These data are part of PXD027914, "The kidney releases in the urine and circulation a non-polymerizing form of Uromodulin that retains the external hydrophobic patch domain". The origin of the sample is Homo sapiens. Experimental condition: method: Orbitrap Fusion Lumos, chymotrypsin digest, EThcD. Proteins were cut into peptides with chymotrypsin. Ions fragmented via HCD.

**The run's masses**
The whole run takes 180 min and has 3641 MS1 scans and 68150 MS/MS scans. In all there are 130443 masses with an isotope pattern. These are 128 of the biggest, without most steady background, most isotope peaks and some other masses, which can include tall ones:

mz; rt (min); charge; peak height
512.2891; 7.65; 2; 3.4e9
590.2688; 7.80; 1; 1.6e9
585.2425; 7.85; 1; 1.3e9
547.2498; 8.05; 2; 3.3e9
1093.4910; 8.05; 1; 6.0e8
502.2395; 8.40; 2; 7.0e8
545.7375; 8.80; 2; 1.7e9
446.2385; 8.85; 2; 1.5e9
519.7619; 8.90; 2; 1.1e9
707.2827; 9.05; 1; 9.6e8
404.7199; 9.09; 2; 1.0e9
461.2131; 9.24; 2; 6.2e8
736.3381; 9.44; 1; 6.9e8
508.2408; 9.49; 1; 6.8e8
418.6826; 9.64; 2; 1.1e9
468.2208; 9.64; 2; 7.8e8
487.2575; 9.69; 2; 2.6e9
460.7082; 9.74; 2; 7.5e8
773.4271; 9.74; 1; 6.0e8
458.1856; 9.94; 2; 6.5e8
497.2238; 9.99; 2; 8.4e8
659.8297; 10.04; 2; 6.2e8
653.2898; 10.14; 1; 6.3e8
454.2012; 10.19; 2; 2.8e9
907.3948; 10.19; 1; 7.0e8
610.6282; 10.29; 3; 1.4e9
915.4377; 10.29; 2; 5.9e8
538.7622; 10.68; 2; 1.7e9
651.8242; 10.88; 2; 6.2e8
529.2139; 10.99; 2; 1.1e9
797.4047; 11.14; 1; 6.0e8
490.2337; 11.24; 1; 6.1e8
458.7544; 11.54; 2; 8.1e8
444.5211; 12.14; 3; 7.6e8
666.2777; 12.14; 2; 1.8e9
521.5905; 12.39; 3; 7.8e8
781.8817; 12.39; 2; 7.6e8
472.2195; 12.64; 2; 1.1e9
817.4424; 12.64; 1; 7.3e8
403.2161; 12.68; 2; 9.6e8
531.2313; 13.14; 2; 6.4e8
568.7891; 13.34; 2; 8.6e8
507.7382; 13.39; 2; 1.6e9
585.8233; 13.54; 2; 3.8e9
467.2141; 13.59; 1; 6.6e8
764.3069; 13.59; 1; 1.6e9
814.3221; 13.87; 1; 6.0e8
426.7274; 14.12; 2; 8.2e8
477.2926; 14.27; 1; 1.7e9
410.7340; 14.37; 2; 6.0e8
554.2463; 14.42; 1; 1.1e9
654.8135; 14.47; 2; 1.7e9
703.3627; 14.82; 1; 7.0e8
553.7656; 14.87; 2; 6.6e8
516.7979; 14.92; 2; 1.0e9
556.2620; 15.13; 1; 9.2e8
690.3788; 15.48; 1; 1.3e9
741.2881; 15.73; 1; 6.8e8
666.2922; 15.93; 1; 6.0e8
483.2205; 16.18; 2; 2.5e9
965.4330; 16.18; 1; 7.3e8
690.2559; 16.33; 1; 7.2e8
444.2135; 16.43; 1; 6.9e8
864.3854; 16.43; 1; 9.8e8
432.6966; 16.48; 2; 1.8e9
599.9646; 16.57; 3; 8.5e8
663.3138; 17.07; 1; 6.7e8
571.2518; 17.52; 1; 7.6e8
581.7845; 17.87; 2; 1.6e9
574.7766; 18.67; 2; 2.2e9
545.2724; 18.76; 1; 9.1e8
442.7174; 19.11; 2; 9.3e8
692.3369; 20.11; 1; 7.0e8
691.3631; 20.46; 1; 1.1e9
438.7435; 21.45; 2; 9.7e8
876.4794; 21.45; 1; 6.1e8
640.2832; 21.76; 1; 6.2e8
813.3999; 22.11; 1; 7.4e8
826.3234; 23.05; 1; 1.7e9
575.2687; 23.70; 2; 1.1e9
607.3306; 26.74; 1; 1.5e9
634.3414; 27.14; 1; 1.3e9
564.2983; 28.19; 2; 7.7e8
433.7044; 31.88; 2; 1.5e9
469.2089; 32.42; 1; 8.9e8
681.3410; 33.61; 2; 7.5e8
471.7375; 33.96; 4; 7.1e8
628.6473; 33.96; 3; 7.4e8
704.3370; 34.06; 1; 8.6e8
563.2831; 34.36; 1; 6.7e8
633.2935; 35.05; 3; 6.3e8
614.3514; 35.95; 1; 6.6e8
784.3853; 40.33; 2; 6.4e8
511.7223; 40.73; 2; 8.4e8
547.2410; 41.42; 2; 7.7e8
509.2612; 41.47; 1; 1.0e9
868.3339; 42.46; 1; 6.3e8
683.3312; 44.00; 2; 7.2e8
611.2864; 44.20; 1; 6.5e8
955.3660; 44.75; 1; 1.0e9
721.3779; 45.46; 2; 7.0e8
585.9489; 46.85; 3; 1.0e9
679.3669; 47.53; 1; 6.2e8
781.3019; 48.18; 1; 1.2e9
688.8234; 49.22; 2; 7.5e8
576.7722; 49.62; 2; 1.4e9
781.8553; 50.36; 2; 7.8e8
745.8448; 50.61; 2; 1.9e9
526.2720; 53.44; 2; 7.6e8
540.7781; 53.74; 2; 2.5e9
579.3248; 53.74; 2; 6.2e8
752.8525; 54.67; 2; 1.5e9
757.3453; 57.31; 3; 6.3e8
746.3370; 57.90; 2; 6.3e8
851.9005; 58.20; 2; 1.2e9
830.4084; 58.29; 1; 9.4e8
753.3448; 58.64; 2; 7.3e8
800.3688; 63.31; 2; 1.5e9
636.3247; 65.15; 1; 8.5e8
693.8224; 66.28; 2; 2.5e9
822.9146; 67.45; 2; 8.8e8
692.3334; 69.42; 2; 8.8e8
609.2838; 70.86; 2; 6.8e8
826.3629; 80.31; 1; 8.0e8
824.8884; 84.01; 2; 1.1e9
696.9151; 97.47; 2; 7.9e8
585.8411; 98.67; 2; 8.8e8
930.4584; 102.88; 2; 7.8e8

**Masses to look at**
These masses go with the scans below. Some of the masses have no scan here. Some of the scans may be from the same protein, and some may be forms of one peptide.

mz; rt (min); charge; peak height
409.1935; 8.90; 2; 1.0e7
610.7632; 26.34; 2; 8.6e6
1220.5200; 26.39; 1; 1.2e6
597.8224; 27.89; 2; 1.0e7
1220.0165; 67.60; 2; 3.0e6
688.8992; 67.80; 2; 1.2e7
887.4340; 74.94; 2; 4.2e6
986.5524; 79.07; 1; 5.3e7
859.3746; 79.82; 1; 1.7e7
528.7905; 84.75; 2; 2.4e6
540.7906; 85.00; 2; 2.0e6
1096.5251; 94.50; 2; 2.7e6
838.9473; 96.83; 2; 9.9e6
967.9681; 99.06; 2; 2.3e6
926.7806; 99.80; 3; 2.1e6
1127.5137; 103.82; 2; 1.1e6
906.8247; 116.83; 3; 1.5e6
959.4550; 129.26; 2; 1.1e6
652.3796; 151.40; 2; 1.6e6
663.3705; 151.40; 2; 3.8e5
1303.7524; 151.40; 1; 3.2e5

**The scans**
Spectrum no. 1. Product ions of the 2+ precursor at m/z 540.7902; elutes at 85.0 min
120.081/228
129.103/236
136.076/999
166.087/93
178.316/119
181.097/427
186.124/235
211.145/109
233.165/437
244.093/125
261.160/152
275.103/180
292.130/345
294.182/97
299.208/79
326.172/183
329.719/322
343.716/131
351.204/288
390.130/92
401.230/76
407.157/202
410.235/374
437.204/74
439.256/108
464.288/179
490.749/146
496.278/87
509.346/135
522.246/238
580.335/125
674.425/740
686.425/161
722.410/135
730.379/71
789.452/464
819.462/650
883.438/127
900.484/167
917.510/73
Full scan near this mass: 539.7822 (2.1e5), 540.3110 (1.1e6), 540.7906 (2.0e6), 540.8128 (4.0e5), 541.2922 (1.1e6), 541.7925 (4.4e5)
Plausible peptides:
* YQDPLLGKF	high
Protein: Cubilin (CUBN, O60494)
Explained peaks:
120.081: F immonium
136.076: Y immonium
166.087: y1
186.124: internal GK
211.145: internal PL
244.093: internal QD
275.103: b2-17
292.130: b2
294.182: y2
299.208: internal LGK
326.172: internal DPL
351.204: y3
390.130: b3-17
407.157: b3
439.256: internal DPLL
464.288: y4
509.346: internal PLLGK
674.425: y6
730.379: b6
789.452: y7
900.484: y8-17
917.510: y8

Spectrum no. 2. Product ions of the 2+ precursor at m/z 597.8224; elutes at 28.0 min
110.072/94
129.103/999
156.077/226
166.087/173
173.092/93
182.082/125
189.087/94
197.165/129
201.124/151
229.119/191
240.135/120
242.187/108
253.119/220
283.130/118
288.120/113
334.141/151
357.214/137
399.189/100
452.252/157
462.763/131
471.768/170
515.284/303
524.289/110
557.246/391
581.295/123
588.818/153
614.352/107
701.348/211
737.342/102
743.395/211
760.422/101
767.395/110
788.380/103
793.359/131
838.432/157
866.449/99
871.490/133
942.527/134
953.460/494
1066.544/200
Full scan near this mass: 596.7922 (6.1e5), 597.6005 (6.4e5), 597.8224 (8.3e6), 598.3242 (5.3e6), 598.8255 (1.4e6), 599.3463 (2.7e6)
Plausible peptides:
* KIDASVEKASF	high
Protein: Cubilin (CUBN, O60494)
Explained peaks:
166.087: y1
201.124: internal ID-28
229.119: internal ID
242.187: b2
253.119: y2
357.214: b3
452.252: y4
462.763: b9-18^2
471.768: b9^2
515.284: b5
581.295: y5
588.818: parent-18^2
614.352: b6
743.395: b7
767.395: y7
838.432: y8
871.490: b8
942.527: b9
953.460: y9
1066.544: y10

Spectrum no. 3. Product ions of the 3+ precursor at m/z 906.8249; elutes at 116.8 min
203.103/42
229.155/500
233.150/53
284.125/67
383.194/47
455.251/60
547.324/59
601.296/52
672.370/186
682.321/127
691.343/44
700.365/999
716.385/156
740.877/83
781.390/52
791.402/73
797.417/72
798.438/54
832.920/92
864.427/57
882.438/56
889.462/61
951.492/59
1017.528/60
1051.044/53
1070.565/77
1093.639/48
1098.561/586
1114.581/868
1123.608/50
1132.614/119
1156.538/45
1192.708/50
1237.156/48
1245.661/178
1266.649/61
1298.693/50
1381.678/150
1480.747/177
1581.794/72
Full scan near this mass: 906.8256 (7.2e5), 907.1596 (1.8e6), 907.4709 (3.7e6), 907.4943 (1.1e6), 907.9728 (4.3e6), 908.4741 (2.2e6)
Plausible peptides:
* LGGSIVKGGPVQVLEDEELKSQPEPL	low
Protein: Methanethiol oxidase (SELENBP1, Q13228), if the peptide is right
Explained peaks:
229.155: y2
455.251: y4
547.324: b12^2
798.438: y7
1093.639: b12
1123.608: b22-18^2
1132.614: b22^2
1192.708: b13
1237.156: b24-17^2
1245.661: b24^2

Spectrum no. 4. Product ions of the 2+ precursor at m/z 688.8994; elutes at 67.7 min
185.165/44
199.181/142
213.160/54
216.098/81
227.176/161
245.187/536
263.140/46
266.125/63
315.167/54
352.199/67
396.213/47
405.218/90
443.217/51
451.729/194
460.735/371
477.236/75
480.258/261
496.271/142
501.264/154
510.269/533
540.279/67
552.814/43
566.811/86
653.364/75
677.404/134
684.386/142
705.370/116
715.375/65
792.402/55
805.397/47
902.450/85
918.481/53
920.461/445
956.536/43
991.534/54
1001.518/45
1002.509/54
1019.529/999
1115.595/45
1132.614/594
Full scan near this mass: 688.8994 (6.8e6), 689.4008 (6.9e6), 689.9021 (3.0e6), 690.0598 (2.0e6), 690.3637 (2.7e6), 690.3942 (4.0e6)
Plausible peptides:
* TIHQPQSQVILL	high
Protein: Cubilin (CUBN, O60494)
Explained peaks:
185.165: internal VI-28
213.160: internal VI
216.098: internal QS
227.176: y2-18
245.187: y2
266.125: internal HQ
315.167: internal SQV
352.199: b3
451.729: b8-18^2
460.735: b8^2
480.258: b4
501.264: b9-18^2
510.269: b9^2
540.279: internal PQSQV
566.811: b10^2
653.364: internal PQSQVI
705.370: b6
792.402: b7
902.450: b8-18
920.461: b8
991.534: a9
1001.518: b9-18
1002.509: b9-17
1019.529: b9
1115.595: b10-17
1132.614: b10

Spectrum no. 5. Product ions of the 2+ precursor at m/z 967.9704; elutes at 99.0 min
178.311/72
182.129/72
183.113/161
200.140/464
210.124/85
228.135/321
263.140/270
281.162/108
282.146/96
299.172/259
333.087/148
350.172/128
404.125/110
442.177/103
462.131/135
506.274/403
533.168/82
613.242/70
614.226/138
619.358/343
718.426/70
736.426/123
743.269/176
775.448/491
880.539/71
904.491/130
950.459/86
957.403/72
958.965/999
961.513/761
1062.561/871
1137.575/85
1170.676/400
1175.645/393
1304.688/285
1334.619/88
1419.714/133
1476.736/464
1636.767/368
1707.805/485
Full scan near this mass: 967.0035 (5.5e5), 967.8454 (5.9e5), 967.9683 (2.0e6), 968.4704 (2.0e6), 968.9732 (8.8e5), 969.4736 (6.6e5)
Plausible peptides:
* QVAC(+57.02)GDELTGEGVIRSPF	high
Protein: Cubilin (CUBN, O60494)
Explained peaks:
200.140: a2
210.124: b2-18
228.135: b2
263.140: y2
281.162: b3-18
282.146: b3-17
299.172: b3
333.087: internal C(+57.02)GD
350.172: y3
404.125: internal AC(+57.02)GD
442.177: b4-17
462.131: internal C(+57.02)GDE
506.274: y4
613.242: b6-18
614.226: b6-17
619.358: y5
718.426: y6
743.269: b7-17
775.448: y7
904.491: y8
957.403: b9-17
958.965: parent-18^2
961.513: y9
1062.561: y10
1175.645: y11
1304.688: y12
1419.714: y13
1476.736: y14
1636.767: y15
1707.805: y16

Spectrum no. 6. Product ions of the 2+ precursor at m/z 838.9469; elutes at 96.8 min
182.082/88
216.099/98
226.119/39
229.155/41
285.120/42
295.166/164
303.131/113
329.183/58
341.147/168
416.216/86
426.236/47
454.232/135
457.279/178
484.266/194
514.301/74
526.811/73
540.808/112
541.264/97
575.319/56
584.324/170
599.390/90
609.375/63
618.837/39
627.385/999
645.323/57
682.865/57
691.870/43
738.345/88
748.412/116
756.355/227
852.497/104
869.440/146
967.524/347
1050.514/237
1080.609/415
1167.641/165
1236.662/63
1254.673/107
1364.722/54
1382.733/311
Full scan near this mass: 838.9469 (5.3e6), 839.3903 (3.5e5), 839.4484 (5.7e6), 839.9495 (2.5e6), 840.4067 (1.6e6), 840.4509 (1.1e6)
Plausible peptides:
* KGSAIGLPQN(+0.98)ISSQIY	high
Protein: Cubilin (CUBN, O60494)
Explained peaks:
182.082: y1
216.099: internal SQ
226.119: internal PQ
285.120: internal SSQ-18
295.166: y2
303.131: internal SSQ
329.183: internal SQI
341.147: internal PQN(+0.98)
416.216: internal ISSQ
454.232: internal LPQN(+0.98)
457.279: b5
484.266: b10^2
514.301: b6
540.808: b11^2
541.264: internal PQN(+0.98)IS
575.319: b12-18^2
584.324: b12^2
599.390: a7
609.375: b7-18
618.837: b13-18^2
627.385: b7
682.865: b14-18^2
691.870: b14^2
748.412: b15^2
852.497: b9
967.524: b10
1050.514: y9
1080.609: b11
1167.641: b12
1236.662: b13-18
1254.673: b13
1364.722: b14-18
1382.733: b14

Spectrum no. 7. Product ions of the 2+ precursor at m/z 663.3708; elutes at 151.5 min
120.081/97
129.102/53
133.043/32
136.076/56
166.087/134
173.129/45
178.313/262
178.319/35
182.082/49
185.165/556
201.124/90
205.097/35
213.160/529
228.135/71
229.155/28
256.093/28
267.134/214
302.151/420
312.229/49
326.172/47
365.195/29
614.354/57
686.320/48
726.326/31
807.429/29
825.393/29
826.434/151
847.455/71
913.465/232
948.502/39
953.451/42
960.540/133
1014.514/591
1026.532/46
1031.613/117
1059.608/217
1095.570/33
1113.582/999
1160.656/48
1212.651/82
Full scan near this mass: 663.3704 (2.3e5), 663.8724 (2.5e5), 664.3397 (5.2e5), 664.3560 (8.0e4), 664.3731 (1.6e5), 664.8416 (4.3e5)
Plausible peptides:
* IVVTSPDLLVTF + a sodium ion in place of a proton (+21.982 Da) (site open)	fairly high
Protein: Cubilin (CUBN, O60494)
Explained peaks:
120.081: F immonium
166.087: y1
173.129: internal VT-28
185.165: a2
201.124: internal VT
213.160: b2
267.134: y2
312.229: b3
826.434: y7
847.455: b8
913.465: y8
960.540: b9
1014.514: y9
1031.613: a10
1059.608: b10
1095.570: y10-18
1113.582: y10
1160.656: b11
1212.651: y11

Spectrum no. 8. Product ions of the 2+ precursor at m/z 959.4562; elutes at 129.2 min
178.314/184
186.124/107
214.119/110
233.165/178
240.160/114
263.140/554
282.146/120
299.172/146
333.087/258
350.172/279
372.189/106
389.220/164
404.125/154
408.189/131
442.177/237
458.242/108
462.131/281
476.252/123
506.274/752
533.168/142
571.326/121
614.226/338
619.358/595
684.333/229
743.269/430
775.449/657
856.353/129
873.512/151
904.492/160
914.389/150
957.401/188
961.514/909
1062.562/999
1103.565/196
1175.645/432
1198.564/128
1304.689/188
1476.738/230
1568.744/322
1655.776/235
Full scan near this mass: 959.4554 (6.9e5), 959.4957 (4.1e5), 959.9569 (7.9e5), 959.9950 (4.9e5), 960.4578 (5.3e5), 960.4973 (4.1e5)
Relative to scan 5, this peptide measures about 17.03 Da lighter. Recurring here: scan 5's y5, y7, y8, y9, y10, y11, y12 and y14. Shifted by that mass: scan 5's b3 to 282.146.
Plausible peptides:
* (-17.03)-QVAC(+57.02)GDELTGEGVIRSPF	high
Protein: Cubilin (CUBN, O60494)
Explained peaks:
263.140: y2
282.146: b3
333.087: internal C(+57.02)GD
350.172: y3
404.125: internal AC(+57.02)GD
442.177: b4
462.131: internal C(+57.02)GDE
506.274: y4
614.226: b6
619.358: y5
743.269: b7
775.449: y7
856.353: b8
904.492: y8
957.401: b9
961.514: y9
1062.562: y10
1175.645: y11
1304.689: y12
1476.738: y14
1568.744: b15
1655.776: b16

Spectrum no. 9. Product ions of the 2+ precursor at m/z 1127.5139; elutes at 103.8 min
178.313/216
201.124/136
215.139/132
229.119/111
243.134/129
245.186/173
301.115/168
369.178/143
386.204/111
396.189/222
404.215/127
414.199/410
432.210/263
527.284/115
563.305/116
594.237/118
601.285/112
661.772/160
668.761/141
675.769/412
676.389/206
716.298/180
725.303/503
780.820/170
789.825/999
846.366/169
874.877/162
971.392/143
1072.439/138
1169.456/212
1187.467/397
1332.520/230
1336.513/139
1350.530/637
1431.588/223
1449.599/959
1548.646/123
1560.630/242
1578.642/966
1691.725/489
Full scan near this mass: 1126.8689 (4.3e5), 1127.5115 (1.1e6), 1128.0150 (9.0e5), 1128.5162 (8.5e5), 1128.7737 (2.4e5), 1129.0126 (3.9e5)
Plausible peptides:
* EIGSSAHC(+57.02)ETDYVEIGSSSIL	high
Protein: Cubilin (CUBN, O60494)
Explained peaks:
201.124: internal SI
215.139: a2
229.119: internal VE
243.134: b2
245.186: y2
369.178: b4-18
563.305: y6
594.237: b11^2
675.769: b12^2
676.389: y7
716.298: b13-18^2
725.303: b13^2
780.820: b14-18^2
789.825: b14^2
846.366: b15^2
874.877: b16^2
971.392: b9
1072.439: b10
1169.456: b11-18
1187.467: b11
1332.520: b12-18
1350.530: b12
1431.588: b13-18
1449.599: b13
1560.630: b14-18
1578.642: b14
1691.725: b15

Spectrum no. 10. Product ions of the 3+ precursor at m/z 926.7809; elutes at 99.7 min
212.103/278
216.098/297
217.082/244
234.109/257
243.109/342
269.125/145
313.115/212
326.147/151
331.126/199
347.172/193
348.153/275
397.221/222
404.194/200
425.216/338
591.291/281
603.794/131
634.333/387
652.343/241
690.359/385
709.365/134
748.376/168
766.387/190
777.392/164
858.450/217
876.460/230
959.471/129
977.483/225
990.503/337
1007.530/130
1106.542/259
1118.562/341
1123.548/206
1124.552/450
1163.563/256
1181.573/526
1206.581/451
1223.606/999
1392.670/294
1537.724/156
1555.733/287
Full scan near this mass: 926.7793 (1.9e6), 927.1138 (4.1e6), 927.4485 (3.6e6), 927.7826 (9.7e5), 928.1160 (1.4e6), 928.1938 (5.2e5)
Plausible peptides: unknown

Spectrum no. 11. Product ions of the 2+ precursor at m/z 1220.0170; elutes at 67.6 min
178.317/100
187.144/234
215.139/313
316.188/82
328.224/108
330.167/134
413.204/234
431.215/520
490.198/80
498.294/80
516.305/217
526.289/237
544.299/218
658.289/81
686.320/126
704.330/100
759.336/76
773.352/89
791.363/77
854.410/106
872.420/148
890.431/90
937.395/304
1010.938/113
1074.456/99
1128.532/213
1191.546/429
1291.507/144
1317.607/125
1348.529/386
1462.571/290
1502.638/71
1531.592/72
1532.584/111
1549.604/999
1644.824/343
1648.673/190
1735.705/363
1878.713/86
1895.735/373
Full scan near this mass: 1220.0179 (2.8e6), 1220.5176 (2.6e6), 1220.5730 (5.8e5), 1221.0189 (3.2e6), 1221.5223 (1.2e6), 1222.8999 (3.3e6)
Plausible peptides:
* TLTDIC(+57.02)SVSNGGC(+57.02)HPDASC(+57.02)SSTL	high
Protein: Cubilin (CUBN, O60494)
Explained peaks:
187.144: a2
215.139: b2
316.188: b3
330.167: internal LTD
413.204: b4-18
431.215: b4
490.198: internal TDIC(+57.02)
516.305: a5
526.289: b5-18
544.299: b5
686.320: b6-18
704.330: b6
773.352: b7-18
791.363: b7
872.420: b8-18
890.431: b8
937.395: y9
1074.456: y10
1291.507: y12
1348.529: y13
1462.571: y14
1502.638: b14
1531.592: y15-18
1532.584: y15-17
1549.604: y15
1648.673: y16
1735.705: y17
1878.713: y18-17
1895.735: y18

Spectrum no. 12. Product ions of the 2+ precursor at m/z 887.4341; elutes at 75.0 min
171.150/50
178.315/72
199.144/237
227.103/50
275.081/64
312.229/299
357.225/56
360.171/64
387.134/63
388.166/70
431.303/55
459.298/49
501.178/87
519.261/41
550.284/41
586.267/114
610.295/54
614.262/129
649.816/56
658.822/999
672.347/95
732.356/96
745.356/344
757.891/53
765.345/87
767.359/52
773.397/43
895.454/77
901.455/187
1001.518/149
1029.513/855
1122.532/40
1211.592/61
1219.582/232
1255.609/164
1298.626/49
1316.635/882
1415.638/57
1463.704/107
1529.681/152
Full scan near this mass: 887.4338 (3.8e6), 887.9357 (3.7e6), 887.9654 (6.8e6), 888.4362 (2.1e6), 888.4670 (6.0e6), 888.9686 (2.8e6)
Plausible peptides:
* TVRWETQQPEC(+57.02)GGIL	high
Protein: Cubilin (CUBN, O60494)
Explained peaks:
275.081: internal C(+57.02)GG
357.225: b3
387.134: internal PEC(+57.02)
388.166: internal C(+57.02)GGI
501.178: internal PEC(+57.02)GG
519.261: y5
614.262: internal PEC(+57.02)GGI
672.347: b5
745.356: y7
765.345: b13^2
773.397: b6
901.455: b7
1001.518: a8
1029.513: b8
1255.609: b10
1415.638: b11
1529.681: b13

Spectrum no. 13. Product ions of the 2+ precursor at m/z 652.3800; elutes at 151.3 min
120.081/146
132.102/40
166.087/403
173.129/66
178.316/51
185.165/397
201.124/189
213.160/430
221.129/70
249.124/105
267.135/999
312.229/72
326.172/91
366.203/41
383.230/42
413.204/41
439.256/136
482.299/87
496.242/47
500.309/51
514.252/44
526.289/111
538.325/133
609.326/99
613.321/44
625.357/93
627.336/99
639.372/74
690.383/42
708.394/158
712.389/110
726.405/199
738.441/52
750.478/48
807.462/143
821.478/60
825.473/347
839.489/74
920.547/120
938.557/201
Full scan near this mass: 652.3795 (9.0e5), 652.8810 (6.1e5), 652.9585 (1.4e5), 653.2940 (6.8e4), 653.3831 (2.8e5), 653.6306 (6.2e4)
Against scan 7, this peptide measures about 21.98 Da lighter. Recurring here: scan 7's b2, b3, y1 and y2. Moved by the same mass: scan 7's b8 to 825.473, b9 to 938.557.
Plausible peptides:
* IVVTSPDLLVTF	high
Protein: Cubilin (CUBN, O60494)
Explained peaks:
120.081: F immonium
166.087: y1
173.129: internal VT-28
185.165: a2
201.124: internal VT
213.160: b2
249.124: y2-18
267.135: y2
312.229: b3
326.172: internal PDL
366.203: y3
413.204: internal SPDL
439.256: internal PDLL
482.299: b5-18
500.309: b5
538.325: internal PDLLV
639.372: internal PDLLVT
712.389: b7
807.462: b8-18
825.473: b8
920.547: b9-18
938.557: b9

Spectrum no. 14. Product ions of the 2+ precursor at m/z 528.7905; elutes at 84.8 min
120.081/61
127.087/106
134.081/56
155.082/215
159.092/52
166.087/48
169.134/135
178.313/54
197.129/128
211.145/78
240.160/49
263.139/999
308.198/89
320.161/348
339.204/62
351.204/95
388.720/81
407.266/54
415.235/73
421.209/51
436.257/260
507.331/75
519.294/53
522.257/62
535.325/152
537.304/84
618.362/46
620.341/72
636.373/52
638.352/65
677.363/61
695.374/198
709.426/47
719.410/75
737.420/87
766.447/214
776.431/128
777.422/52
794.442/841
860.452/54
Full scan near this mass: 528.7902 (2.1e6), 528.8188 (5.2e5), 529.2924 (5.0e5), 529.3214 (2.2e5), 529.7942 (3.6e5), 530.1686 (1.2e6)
Plausible peptides:
* VPPLQTTGPF	high
Protein: Cubilin (CUBN, O60494)
Explained peaks:
120.081: F immonium
127.087: internal GP-28
155.082: internal GP
166.087: y1
169.134: a2
197.129: b2
211.145: internal PL
263.139: y2
308.198: internal PPL
320.161: y3
339.204: internal PLQ
407.266: b4
421.209: y4
436.257: internal PPLQ
507.331: a5
522.257: y5
535.325: b5
537.304: internal PPLQT
618.362: b6-18
636.373: b6
638.352: internal PPLQTT
709.426: a7
719.410: b7-18
737.420: b7
766.447: a8
776.431: b8-18
777.422: b8-17
794.442: b8
860.452: y8

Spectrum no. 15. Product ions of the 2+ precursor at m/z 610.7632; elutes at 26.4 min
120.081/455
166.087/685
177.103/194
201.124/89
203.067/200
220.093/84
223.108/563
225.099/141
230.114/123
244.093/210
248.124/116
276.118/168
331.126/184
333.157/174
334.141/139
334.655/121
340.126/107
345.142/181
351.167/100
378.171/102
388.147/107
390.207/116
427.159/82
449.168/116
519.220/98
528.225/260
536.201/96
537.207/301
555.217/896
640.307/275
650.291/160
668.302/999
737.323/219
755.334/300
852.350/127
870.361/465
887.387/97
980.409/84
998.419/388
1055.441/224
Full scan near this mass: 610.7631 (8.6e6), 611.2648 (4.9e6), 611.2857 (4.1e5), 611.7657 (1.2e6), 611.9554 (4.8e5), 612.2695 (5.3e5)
Plausible peptides:
* HSDSQISDQGF	high
Protein: Cubilin (CUBN, O60494)
Explained peaks:
120.081: F immonium
166.087: y1
201.124: internal IS
203.067: internal SD
223.108: y2
225.099: b2
244.093: internal DQ
331.126: internal DSQ
333.157: y3-18
334.141: y3-17
334.655: b6^2
340.126: b3
351.167: y3
378.171: b7^2
388.147: internal SDQG
427.159: b4
449.168: y4-17
519.220: b10-18^2
528.225: b10^2
536.201: y5-17
537.207: b5-18
555.217: b5
640.307: a6
650.291: b6-18
668.302: b6
737.323: b7-18
755.334: b7
852.350: b8-18
870.361: b8
980.409: b9-18
998.419: b9
1055.441: b10

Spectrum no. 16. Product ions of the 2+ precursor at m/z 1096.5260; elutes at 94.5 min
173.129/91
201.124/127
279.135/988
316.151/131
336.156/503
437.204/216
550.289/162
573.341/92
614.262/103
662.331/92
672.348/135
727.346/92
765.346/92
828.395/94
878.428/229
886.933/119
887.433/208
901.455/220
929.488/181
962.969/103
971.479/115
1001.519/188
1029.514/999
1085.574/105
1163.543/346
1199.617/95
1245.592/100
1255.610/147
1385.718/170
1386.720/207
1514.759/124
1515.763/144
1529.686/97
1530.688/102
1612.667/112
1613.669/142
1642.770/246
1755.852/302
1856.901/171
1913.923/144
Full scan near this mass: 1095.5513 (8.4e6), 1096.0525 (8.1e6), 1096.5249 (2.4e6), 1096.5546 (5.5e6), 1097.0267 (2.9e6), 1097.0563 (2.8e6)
Compared with scan 12, the neutral mass is about 418.18 Da heavier. Recurring here: that scan's b5, b7, b8, b10, b13 and b13^2. Moved by the same mass: scan 12's y7 to 1163.543 (y11 here).
Plausible peptides:
* TVRWETQQPEC(+57.02)GGILTGPY	high
Protein: Cubilin (CUBN, O60494)
Explained peaks:
173.129: a2
201.124: b2
279.135: y2
336.156: y3
437.204: y4
550.289: y5
614.262: internal PEC(+57.02)GGI
672.348: b5
765.346: b13^2
878.428: b15^2
901.455: b7
1001.519: a8
1029.514: b8
1163.543: y11
1255.610: b10
1529.686: b13
1530.688: b13 M+1
1642.770: b14
1755.852: b15
1856.901: b16
1913.923: b17

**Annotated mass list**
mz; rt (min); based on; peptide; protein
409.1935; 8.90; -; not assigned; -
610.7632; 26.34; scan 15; HSDSQISDQGF; CUBN
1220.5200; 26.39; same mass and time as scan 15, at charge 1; HSDSQISDQGF; CUBN
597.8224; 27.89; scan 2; KIDASVEKASF; CUBN
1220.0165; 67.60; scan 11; TLTDIC(+57.02)SVSNGGC(+57.02)HPDASC(+57.02)SSTL; CUBN
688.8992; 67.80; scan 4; TIHQPQSQVILL; CUBN
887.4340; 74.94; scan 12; TVRWETQQPEC(+57.02)GGIL; CUBN
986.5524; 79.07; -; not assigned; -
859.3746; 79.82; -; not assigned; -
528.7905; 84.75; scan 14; VPPLQTTGPF; CUBN
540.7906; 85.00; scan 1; YQDPLLGKF; CUBN
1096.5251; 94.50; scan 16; TVRWETQQPEC(+57.02)GGILTGPY; CUBN
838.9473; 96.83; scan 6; KGSAIGLPQN(+0.98)ISSQIY; CUBN
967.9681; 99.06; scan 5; QVAC(+57.02)GDELTGEGVIRSPF; CUBN
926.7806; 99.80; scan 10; not assigned; -
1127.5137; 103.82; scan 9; EIGSSAHC(+57.02)ETDYVEIGSSSIL; CUBN
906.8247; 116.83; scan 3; LGGSIVKGGPVQVLEDEELKSQPEPL (uncertain); SELENBP1, if the peptide is right
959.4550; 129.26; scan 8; (-17.03)-QVAC(+57.02)GDELTGEGVIRSPF; CUBN
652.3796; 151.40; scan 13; IVVTSPDLLVTF; CUBN
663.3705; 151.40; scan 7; IVVTSPDLLVTF + a sodium ion in place of a proton (+21.982 Da) (site open); CUBN
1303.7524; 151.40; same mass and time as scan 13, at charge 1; IVVTSPDLLVTF; CUBN

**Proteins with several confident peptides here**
- Scans 1, 2, 4, 5, 6, 7, 8, 9, 11, 12, 13, 14, 15 and 16: 12 peptides of Cubilin (CUBN, O60494). These scans cover residues 96-111, 348-370, 580-598, 619-630, 656-664, 670-679, 685-695, 799-809, 814-831, 845-856 and 862-882 of its 3623 residues.